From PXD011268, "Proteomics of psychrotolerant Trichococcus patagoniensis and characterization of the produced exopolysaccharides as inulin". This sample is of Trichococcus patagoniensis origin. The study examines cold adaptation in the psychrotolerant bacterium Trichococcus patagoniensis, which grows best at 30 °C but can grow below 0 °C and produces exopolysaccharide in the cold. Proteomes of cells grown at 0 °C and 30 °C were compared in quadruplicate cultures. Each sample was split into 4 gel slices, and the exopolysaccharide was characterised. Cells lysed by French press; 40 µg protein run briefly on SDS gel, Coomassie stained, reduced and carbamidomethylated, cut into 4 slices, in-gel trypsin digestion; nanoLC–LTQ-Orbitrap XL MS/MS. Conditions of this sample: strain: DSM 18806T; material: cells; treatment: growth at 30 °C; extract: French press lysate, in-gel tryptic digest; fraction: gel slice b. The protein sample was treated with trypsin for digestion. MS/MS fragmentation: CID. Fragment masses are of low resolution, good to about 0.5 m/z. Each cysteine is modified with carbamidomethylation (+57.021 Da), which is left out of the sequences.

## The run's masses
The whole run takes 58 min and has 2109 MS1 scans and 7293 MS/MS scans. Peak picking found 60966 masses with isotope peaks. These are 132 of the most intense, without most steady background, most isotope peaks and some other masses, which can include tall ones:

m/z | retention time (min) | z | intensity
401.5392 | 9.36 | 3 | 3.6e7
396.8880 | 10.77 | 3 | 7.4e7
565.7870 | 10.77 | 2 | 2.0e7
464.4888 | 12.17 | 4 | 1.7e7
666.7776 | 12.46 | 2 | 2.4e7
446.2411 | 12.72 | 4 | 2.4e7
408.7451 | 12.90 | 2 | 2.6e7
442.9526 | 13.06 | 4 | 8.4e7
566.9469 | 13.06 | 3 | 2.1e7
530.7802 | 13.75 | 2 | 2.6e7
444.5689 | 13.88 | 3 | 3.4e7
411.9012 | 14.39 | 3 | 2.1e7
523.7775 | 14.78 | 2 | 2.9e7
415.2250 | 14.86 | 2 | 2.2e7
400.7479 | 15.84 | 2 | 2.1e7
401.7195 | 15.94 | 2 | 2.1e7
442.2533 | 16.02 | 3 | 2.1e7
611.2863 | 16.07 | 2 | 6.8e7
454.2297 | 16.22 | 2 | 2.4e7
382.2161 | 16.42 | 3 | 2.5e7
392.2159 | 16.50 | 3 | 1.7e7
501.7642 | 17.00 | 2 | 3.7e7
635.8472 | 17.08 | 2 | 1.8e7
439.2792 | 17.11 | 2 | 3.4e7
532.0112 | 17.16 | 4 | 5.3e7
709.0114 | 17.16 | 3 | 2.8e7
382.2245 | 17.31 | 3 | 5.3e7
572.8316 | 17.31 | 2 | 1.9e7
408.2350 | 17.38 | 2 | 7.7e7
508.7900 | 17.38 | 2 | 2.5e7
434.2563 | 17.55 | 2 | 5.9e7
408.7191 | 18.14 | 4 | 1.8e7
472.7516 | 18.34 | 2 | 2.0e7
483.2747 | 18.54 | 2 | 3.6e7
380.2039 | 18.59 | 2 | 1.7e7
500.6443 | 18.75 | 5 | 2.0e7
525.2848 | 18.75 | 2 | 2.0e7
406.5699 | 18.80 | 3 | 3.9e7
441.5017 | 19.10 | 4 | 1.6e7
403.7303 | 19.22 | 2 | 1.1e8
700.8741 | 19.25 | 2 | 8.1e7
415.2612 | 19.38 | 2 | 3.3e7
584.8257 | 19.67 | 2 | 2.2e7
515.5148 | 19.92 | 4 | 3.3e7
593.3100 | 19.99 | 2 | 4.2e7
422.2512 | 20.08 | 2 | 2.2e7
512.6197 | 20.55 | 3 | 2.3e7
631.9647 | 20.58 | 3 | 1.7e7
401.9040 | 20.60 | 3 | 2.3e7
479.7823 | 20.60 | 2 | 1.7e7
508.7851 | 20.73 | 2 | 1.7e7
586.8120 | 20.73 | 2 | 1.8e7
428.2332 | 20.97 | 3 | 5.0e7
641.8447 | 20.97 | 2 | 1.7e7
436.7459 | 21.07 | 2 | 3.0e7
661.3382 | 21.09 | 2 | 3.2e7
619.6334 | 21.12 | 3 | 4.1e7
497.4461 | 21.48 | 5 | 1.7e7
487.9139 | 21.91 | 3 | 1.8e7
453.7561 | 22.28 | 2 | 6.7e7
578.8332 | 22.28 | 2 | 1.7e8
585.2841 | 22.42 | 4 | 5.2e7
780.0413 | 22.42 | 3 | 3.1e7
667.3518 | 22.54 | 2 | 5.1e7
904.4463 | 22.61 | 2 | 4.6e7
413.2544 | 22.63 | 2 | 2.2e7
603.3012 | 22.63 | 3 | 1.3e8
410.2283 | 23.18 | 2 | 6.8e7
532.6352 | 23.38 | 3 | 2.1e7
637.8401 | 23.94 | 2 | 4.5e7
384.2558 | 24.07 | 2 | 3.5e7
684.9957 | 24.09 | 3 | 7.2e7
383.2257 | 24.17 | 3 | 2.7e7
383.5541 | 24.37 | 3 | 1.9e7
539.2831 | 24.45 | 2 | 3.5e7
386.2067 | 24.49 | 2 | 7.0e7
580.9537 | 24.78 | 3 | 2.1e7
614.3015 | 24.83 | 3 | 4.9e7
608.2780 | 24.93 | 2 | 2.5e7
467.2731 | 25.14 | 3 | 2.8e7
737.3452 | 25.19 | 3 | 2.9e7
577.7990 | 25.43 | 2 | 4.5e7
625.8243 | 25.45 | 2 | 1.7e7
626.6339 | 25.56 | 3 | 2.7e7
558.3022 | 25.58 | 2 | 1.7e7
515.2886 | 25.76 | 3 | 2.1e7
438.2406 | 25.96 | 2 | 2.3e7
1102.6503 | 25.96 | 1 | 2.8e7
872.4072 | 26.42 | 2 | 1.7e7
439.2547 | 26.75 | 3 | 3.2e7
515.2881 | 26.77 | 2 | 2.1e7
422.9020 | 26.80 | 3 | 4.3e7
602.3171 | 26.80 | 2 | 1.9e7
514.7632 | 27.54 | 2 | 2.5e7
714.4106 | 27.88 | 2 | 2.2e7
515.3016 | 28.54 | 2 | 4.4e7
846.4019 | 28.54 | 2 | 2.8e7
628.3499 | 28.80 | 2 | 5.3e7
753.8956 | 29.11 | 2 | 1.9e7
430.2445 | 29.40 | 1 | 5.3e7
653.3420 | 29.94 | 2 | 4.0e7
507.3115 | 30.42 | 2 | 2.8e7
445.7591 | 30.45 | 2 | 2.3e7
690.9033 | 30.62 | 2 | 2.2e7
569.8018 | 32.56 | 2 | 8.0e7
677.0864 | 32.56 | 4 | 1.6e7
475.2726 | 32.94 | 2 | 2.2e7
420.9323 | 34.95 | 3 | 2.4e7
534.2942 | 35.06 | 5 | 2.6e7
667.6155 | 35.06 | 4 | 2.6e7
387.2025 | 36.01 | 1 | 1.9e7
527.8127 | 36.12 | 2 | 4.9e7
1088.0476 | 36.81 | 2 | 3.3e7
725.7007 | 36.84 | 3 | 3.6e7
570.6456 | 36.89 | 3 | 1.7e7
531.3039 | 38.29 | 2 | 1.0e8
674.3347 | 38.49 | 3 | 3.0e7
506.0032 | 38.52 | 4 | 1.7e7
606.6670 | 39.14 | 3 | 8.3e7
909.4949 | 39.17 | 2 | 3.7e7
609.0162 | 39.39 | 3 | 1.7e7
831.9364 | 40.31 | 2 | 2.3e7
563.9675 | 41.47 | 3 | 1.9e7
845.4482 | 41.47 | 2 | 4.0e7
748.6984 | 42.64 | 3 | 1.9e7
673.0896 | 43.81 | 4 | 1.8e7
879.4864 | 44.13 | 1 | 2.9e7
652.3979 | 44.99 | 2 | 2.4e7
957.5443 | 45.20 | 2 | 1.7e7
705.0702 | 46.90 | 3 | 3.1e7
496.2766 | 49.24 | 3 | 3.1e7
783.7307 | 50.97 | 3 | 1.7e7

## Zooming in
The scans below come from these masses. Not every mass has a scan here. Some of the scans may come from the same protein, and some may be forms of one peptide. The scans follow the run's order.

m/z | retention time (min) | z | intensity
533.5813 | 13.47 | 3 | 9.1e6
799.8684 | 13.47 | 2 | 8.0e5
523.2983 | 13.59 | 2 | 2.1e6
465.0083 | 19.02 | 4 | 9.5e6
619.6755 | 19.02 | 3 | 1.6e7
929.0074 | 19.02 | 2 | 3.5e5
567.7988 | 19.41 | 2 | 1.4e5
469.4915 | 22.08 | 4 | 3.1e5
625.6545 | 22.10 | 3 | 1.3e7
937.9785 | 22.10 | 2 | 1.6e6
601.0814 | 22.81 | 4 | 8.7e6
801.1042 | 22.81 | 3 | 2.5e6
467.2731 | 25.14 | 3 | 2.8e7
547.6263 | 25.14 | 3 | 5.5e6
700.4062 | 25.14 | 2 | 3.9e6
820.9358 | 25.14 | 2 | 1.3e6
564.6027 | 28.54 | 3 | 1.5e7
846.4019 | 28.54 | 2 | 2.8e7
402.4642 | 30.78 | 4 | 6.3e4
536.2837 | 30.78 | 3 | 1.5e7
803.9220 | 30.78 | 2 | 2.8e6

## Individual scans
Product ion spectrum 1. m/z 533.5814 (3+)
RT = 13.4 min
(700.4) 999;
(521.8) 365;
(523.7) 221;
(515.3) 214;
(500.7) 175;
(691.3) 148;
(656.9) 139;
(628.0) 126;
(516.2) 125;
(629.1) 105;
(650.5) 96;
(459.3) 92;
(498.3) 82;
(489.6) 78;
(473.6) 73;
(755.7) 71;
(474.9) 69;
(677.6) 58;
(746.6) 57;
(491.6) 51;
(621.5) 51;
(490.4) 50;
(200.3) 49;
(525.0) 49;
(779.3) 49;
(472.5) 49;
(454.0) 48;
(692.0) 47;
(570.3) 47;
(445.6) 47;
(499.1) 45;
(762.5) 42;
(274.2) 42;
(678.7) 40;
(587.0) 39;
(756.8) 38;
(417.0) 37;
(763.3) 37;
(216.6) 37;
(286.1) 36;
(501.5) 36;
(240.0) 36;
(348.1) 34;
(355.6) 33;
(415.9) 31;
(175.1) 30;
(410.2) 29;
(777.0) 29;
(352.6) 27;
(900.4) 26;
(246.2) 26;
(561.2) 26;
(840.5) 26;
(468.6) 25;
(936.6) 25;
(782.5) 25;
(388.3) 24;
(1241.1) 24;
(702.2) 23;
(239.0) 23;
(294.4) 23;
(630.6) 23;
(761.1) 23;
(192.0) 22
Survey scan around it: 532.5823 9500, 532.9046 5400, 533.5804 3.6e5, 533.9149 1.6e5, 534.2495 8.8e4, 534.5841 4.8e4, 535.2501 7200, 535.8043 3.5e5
Matched peaks: 621.5 is y(10) 2+ | 656.9 is y(11) 2+ | 700.4 is y(12) 2+ | 200.3 is b(2) | 691.3 is y(12)-H2O 2+ | 570.3 is b(6)-H2O | 459.3 is a(5)
Top hit: AQSAETTSEFDREK
Probability: 0.90
Other contenders: -

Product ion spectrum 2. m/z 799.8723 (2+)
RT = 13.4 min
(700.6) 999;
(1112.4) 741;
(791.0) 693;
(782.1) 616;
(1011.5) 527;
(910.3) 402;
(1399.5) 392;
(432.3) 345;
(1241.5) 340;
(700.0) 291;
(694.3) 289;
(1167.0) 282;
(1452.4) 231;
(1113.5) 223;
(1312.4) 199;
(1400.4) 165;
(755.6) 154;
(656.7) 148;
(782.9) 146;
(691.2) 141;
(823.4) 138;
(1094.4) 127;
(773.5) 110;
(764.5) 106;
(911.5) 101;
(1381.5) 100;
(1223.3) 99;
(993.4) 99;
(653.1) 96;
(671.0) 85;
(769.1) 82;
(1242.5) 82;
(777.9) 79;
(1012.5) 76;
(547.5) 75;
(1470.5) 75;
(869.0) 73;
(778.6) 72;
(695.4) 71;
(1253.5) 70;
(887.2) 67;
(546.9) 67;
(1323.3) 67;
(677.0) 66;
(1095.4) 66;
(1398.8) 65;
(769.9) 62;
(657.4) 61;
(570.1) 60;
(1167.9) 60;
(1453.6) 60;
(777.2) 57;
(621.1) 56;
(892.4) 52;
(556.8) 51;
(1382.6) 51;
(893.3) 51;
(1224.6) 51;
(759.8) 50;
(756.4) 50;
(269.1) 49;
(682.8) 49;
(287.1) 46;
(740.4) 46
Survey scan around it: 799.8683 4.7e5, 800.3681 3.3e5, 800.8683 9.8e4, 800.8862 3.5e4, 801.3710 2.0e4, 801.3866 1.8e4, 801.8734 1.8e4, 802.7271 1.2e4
The same neutral mass as scan 1, at another charge and at about the same time. Shared peaks include that scan's y(10) 2+, y(11) 2+ and y(12) 2+.
Matched peaks: 432.3 is y(3) | 694.3 is y(5) | 823.4 is y(6) | 910.3 is y(7) | 1011.5 is y(8) | 1112.4 is y(9) | 556.8 is y(9) 2+ | 1241.5 is y(10) | 621.1 is y(10) 2+ | 1312.4 is y(11) | 656.7 is y(11) 2+ | 1399.5 is y(12) | 700.6 is y(12) 2+ | 764.5 is y(13) 2+ | 287.1 is b(3) | 1323.3 is b(12) | 1452.4 is b(13) | 892.4 is y(7)-H2O | 993.4 is y(8)-H2O | 1094.4 is y(9)-H2O | 1381.5 is y(12)-H2O | 691.2 is y(12)-H2O 2+ | 269.1 is b(3)-H2O | 570.1 is b(6)-H2O | 887.2 is b(9)-H2O | 791.0 is parent-H2O 2+ | 695.4 is y(5) isotope | 1012.5 is y(8) isotope | 1113.5 is y(9) isotope | 1242.5 is y(10) isotope | 1400.4 is y(12) isotope | 1453.6 is b(13) isotope
Top hit: AQSAETTSEFDREK
Probability: 0.99
Other contenders: -

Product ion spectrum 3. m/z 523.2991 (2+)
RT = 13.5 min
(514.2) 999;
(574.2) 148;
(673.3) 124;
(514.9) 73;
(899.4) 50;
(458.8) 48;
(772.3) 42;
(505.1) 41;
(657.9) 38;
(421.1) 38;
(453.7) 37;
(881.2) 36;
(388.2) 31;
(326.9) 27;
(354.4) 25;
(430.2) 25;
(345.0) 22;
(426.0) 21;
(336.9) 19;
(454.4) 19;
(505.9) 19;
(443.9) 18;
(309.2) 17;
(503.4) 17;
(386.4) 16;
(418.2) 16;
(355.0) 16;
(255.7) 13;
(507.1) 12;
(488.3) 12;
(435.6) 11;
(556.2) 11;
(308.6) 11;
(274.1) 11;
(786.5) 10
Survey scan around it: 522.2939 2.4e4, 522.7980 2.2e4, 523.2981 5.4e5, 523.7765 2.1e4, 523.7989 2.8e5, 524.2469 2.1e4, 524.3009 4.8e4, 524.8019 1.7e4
Matched peaks: 388.2 is y(3) | 574.2 is y(5) | 673.3 is y(6) | 772.3 is y(7) | 430.2 is y(8) 2+ | 458.8 is y(9) 2+ | 421.1 is y(8)-H2O 2+ | 881.2 is b(9)-H2O | 345.0 is a(4) | 514.2 is parent-H2O 2+
Top hit: EGSVVADKIK
Probability: 0.99
Other contenders: -

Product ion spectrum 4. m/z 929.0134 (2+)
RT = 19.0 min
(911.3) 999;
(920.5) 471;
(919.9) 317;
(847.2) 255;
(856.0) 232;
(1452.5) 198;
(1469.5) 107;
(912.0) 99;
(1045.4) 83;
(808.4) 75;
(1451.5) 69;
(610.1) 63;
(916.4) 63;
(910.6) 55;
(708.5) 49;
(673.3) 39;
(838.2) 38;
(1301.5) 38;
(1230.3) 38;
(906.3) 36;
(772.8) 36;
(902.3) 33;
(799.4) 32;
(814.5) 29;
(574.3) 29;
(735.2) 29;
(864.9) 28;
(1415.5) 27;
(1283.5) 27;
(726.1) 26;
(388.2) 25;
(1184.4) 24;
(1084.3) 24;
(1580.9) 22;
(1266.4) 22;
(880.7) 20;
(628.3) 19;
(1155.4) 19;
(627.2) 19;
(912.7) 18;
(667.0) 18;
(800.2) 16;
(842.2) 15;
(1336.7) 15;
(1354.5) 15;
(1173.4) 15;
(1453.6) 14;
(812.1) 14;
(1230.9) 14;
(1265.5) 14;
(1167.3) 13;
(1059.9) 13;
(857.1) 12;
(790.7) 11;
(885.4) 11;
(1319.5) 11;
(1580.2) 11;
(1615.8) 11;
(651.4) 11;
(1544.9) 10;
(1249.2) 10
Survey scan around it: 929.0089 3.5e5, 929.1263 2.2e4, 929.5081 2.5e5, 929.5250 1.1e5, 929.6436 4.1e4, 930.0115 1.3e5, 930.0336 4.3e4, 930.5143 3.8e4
Against scan 3, the neutral mass is about 811.43 Da heavier. Shared peaks include scan 3's y(3), y(5) and y(6). Moved by the same mass, divided by the ion's charge: that scan's y(9) 2+ to 864.9 (y(17) 2+ here).
Matched peaks: 388.2 is y(3) | 574.3 is y(5) | 673.3 is y(6) | 916.4 is y(9) | 1045.4 is y(10) | 1301.5 is y(13) | 1415.5 is y(14) | 708.5 is y(14) 2+ | 772.8 is y(15) 2+ | 808.4 is y(16) 2+ | 864.9 is y(17) 2+ | 1184.4 is b(12) | 1469.5 is b(15) | 735.2 is b(15) 2+ | 610.1 is b(6)-NH3 | 1266.4 is b(13)-NH3 | 1451.5 is b(15)-H2O | 1452.5 is b(15)-NH3 | 847.2 is b(17)-H2O 2+ or b(17)-NH3 2+ | 856.0 is b(17) 2+ or y(17)-H2O 2+ | 919.9 is parent-H2O 2+ | 1453.6 is b(15)-NH3 isotope
Top hit: QIAENAGKEGSVVADKIK
Probability: 0.99
Other contenders: -

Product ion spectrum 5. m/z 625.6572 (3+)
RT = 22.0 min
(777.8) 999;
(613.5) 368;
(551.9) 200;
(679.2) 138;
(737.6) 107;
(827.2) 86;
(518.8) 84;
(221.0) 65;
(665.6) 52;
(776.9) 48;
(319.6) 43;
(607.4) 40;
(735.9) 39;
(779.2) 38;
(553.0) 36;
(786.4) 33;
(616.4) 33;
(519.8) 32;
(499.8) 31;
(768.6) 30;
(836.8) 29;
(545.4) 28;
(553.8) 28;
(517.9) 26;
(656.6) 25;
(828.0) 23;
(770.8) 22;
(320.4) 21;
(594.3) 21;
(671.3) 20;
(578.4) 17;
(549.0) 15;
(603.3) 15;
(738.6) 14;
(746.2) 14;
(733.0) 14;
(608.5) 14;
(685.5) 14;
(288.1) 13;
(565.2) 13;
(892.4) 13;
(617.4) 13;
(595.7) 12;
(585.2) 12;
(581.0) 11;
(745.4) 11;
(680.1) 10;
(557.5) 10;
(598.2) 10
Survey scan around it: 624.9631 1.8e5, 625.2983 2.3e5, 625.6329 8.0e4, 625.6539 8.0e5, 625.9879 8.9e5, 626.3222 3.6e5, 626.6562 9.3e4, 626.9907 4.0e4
Matched peaks: 545.4 is y(4) | 616.4 is y(5) | 679.2 is y(13) 2+ | 735.9 is y(14) 2+ | 518.8 is y(15)-H2O 3+ | 777.8 is y(15)-H2O 2+ or b(16)-H2O 2+
Top hit: DSTTIVEGAGEKAAIEQR
Probability: 0.99
Other contenders: -

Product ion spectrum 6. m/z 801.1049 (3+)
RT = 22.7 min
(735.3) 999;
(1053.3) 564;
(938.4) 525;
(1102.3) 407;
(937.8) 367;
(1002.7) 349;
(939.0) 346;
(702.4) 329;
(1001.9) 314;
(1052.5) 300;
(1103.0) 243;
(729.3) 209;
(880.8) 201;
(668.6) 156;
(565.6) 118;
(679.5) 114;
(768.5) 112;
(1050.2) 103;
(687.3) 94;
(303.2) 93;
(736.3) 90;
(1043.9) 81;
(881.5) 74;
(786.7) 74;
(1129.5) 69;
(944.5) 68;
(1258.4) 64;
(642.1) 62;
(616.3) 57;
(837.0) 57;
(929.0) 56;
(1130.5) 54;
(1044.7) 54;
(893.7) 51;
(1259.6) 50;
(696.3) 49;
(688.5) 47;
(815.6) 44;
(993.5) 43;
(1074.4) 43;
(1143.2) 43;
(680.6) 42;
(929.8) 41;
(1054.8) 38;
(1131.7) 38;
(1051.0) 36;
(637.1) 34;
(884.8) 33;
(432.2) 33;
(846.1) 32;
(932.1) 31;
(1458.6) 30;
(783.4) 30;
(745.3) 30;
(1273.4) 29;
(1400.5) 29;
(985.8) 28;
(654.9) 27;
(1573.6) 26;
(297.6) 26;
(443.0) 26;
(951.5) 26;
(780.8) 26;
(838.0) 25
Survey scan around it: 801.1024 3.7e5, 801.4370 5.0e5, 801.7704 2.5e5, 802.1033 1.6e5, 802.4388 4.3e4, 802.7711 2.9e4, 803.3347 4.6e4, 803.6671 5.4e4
Matched peaks: 303.2 is y(2) | 432.2 is y(3) | 616.3 is y(5) | 687.3 is y(6) | 815.6 is y(7) | 944.5 is y(8) | 1129.5 is y(11) | 565.6 is y(11) 2+ | 1258.4 is y(12) | 679.5 is y(13) 2+ | 786.7 is y(15) 2+ | 837.0 is y(16) 2+ | 880.8 is y(17) 2+ | 938.4 is y(18) 2+ | 1001.9 is y(19) 2+ | 668.6 is y(19) 3+ | 1052.5 is y(20) 2+ | 702.4 is y(20) 3+ | 1102.3 is y(21) 2+ | 735.3 is y(21) 3+ | 768.5 is y(22) 3+ | 637.1 is b(12) 2+ | 1400.5 is b(14) | 893.7 is b(18) 2+ | 985.8 is b(20) 2+ | 1050.2 is b(21) 2+ | 729.3 is b(7) or b(15) 2+ | 1043.9 is y(20)-H2O 2+ or y(20)-NH3 2+ | 688.5 is y(6) isotope | 1130.5 is y(11) isotope | 1259.6 is y(12) isotope
Top hit: VVVTKDSTTIVEGAGEKAAIEQR
Probability: 0.99
Other contenders: -

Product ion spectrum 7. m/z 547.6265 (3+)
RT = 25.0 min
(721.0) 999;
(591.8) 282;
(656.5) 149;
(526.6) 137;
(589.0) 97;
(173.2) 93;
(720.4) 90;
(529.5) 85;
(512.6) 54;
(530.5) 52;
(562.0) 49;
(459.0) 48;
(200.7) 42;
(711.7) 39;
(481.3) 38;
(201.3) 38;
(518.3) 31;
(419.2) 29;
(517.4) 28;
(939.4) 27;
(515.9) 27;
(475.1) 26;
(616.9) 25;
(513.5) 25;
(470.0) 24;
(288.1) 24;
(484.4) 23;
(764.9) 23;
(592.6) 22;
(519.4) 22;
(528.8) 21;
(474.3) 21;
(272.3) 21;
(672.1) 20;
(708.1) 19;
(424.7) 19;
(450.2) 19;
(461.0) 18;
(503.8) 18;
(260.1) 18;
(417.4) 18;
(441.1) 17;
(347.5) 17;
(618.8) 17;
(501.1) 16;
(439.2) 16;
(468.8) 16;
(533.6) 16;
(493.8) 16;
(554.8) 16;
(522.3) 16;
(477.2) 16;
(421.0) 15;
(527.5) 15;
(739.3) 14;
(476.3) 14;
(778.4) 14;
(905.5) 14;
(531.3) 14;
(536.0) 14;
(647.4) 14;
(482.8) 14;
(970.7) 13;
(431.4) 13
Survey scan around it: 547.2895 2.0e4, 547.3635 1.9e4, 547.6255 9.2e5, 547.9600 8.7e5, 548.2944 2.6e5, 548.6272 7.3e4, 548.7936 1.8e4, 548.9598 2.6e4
Matched peaks: 589.0 is y(6) | 591.8 is y(11) 2+ | 656.5 is y(12) 2+ | 721.0 is y(13) 2+ | 459.0 is b(4) | 939.4 is b(8) | 470.0 is b(8) 2+ | 526.6 is b(9) 2+ | 173.2 is a(2)
Top hit: SLEEPVRQIAENAGK
Probability: 0.99
Other contenders: -

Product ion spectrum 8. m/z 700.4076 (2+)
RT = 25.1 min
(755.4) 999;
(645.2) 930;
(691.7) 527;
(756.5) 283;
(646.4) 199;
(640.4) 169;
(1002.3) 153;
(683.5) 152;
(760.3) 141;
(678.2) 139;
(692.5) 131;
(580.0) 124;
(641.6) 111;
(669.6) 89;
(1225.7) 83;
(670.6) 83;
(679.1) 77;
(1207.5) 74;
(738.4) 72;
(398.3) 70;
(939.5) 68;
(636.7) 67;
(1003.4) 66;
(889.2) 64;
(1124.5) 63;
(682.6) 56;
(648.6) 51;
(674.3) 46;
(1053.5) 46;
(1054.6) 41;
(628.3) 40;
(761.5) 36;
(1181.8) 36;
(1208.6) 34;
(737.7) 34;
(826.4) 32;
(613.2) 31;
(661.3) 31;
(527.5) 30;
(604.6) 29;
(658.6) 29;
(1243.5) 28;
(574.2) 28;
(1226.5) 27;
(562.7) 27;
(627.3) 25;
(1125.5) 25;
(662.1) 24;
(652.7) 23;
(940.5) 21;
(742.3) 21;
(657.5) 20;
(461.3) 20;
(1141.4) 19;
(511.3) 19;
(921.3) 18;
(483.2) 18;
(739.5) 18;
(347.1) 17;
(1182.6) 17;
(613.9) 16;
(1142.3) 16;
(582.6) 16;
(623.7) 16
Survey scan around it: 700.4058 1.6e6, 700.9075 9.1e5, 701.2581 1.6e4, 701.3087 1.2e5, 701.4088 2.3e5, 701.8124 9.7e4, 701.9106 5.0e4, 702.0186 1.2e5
Matched peaks: 461.3 is y(4) | 574.2 is y(5) | 645.2 is y(6) | 760.3 is y(7) | 1002.3 is y(9) | 580.0 is y(10) 2+ | 398.3 is b(3) | 511.3 is b(4) | 640.4 is b(5) | 755.4 is b(6) | 826.4 is b(7) | 939.5 is b(8) | 1053.5 is b(9) | 1124.5 is b(10) | 1225.7 is b(11) | 628.3 is y(6)-NH3 | 742.3 is y(7)-H2O | 738.4 is b(6)-NH3 | 1207.5 is b(11)-H2O | 691.7 is parent-H2O 2+ | 646.4 is y(6) isotope | 739.5 is b(6)-NH3 isotope | 756.5 is b(6) isotope | 761.5 is y(7) isotope | 940.5 is b(8) isotope | 1003.4 is y(9) isotope | 1125.5 is b(10) isotope | 1226.5 is b(11) isotope
Top hit: KLRIEDALNATR
Probability: 0.99
Other contenders: -

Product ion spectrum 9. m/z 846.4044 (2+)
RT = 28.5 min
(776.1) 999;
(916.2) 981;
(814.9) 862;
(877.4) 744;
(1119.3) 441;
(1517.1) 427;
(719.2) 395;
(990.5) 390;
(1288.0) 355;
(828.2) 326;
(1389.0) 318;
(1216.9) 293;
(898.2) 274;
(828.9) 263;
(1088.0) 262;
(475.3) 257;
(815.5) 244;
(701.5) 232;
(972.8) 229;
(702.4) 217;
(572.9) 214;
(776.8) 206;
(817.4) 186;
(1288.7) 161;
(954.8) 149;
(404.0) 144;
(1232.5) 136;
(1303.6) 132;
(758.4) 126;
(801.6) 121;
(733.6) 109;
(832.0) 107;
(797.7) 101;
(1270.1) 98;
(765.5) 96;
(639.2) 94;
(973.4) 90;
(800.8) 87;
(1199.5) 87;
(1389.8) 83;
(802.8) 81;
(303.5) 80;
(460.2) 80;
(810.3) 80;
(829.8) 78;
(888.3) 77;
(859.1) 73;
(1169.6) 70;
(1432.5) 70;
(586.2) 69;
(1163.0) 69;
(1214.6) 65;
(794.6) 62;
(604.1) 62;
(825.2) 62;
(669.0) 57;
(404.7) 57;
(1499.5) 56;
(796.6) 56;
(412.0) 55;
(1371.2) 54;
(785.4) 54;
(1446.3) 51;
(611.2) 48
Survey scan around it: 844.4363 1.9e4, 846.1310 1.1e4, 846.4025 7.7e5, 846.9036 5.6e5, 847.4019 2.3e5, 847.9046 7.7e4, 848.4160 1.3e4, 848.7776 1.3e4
Matched peaks: 404.0 is y(4) | 475.3 is y(5) | 604.1 is y(6) | 719.2 is y(7) | 776.1 is y(8) | 877.4 is y(9) | 990.5 is y(10) | 1119.3 is y(11) | 1232.5 is y(12) | 1303.6 is y(13) | 1432.5 is y(14) | 460.2 is b(4) | 815.5 is b(7) | 916.2 is b(8) | 973.4 is b(9) | 1288.7 is b(12) | 586.2 is y(6)-H2O | 758.4 is y(8)-H2O | 1214.6 is y(12)-H2O | 1199.5 is b(11)-H2O | 1499.5 is b(15)-H2O | 888.3 is a(8)
Top hit: CVEALELTGDEATGAR
Probability: 0.99
Other contenders: -

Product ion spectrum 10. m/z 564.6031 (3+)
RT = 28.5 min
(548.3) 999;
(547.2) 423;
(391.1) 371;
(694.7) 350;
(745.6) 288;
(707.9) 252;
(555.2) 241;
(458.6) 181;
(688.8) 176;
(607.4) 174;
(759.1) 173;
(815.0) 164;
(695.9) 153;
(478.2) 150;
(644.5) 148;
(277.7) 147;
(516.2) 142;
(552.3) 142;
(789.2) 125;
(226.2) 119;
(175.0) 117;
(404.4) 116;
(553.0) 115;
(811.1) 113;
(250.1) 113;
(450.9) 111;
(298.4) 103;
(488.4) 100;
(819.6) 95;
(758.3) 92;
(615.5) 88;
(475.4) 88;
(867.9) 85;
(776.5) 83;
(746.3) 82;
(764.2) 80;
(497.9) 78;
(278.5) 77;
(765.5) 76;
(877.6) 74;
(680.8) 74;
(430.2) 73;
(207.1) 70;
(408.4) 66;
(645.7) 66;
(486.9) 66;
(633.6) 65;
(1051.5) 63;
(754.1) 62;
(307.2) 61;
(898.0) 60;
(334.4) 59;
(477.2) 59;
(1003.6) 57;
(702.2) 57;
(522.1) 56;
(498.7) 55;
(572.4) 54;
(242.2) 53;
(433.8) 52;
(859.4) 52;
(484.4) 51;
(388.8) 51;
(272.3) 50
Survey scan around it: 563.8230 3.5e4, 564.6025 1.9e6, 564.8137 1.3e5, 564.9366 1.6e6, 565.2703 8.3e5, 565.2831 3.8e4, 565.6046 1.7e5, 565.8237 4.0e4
Matched peaks: 175.0 is y(1) | 475.4 is y(5) | 458.6 is b(8) 2+ | 707.9 is y(14)-H2O 2+ | 555.2 is b(5)-H2O | 478.2 is b(9)-H2O 2+ | 759.1 is b(15) 2+ or y(8)-NH3
Top hit: CVEALELTGDEATGAR
Probability: 0.90
Other contenders: -

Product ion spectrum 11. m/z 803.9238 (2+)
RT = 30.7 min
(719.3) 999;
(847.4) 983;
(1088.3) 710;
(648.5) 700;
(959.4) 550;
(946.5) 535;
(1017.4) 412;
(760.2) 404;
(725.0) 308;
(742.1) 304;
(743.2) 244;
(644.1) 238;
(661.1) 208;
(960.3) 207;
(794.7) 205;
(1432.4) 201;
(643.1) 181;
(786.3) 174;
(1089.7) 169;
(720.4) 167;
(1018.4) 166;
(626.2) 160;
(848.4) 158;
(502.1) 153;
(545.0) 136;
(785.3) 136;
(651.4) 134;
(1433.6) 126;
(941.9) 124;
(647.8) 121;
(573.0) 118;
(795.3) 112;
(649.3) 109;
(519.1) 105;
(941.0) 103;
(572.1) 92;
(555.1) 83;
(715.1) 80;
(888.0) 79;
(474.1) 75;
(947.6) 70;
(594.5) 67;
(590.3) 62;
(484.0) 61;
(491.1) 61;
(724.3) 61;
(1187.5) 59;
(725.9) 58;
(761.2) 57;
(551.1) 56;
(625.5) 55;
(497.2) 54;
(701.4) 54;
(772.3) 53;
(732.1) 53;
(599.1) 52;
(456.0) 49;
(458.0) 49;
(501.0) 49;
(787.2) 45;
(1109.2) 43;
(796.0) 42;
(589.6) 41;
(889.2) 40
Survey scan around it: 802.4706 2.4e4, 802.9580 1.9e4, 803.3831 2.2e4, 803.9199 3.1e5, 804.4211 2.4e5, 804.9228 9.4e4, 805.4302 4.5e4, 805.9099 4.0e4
Matched peaks: 551.1 is y(5) | 648.5 is y(6) | 719.3 is y(7) | 847.4 is y(8) | 946.5 is y(9) | 1017.4 is y(10) | 1088.3 is y(11) | 545.0 is y(11) 2+ | 1187.5 is y(12) | 651.4 is y(13) 2+ | 725.0 is y(14) 2+ | 519.1 is b(5) | 590.3 is b(6) | 661.1 is b(7) | 760.2 is b(8) | 959.4 is b(10) | 1432.4 is b(15) | 501.0 is b(5)-H2O | 502.1 is b(5)-NH3 | 572.1 is b(6)-H2O | 573.0 is b(6)-NH3 | 643.1 is b(7)-H2O | 644.1 is b(7)-NH3 | 742.1 is b(8)-H2O | 491.1 is a(5) | 794.7 is parent-H2O 2+ | 649.3 is y(6) isotope | 720.4 is y(7) isotope | 761.2 is b(8) isotope | 848.4 is y(8) isotope | 947.6 is y(9) isotope | 960.3 is b(10) isotope | 1018.4 is y(10) isotope | 1433.6 is b(15) isotope
Top hit: GTFNVAAVKAPGFGDR
Probability: 0.99
Other contenders: -

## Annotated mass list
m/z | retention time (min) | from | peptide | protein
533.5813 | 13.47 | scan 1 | AQSAETTSEFDREK | groEL
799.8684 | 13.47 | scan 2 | AQSAETTSEFDREK | groEL
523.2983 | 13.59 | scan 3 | EGSVVADKIK | groEL
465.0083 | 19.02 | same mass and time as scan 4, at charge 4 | QIAENAGKEGSVVADKIK | groEL
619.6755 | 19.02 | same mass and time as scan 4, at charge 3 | QIAENAGKEGSVVADKIK | groEL
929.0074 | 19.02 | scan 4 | QIAENAGKEGSVVADKIK | groEL
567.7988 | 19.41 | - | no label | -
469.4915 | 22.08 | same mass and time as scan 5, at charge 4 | DSTTIVEGAGEKAAIEQR | groEL
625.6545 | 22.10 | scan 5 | DSTTIVEGAGEKAAIEQR | groEL
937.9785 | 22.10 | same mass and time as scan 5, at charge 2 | DSTTIVEGAGEKAAIEQR | groEL
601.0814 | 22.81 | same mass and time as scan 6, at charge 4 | VVVTKDSTTIVEGAGEKAAIEQR | groEL
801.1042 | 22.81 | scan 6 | VVVTKDSTTIVEGAGEKAAIEQR | groEL
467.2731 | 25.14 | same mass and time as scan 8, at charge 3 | KLRIEDALNATR | groEL
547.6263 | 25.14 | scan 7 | SLEEPVRQIAENAGK | groEL
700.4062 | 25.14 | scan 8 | KLRIEDALNATR | groEL
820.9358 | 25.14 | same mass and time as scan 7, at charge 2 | SLEEPVRQIAENAGK | groEL
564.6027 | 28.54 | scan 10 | CVEALELTGDEATGAR | groEL
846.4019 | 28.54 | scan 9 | CVEALELTGDEATGAR | groEL
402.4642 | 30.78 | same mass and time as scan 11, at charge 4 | GTFNVAAVKAPGFGDR | groEL
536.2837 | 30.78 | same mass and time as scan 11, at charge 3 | GTFNVAAVKAPGFGDR | groEL
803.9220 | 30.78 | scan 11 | GTFNVAAVKAPGFGDR | groEL

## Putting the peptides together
- Scans 1, 2, 3, 4, 5, 6, 7, 8, 9, 10 and 11: 9 peptides of Chaperonin GroEL (groEL, A0A2T5I8C0). These scans cover residues 267-282, 321-343, 349-362, 391-402, 423-438 and 443-467 of its 537 residues.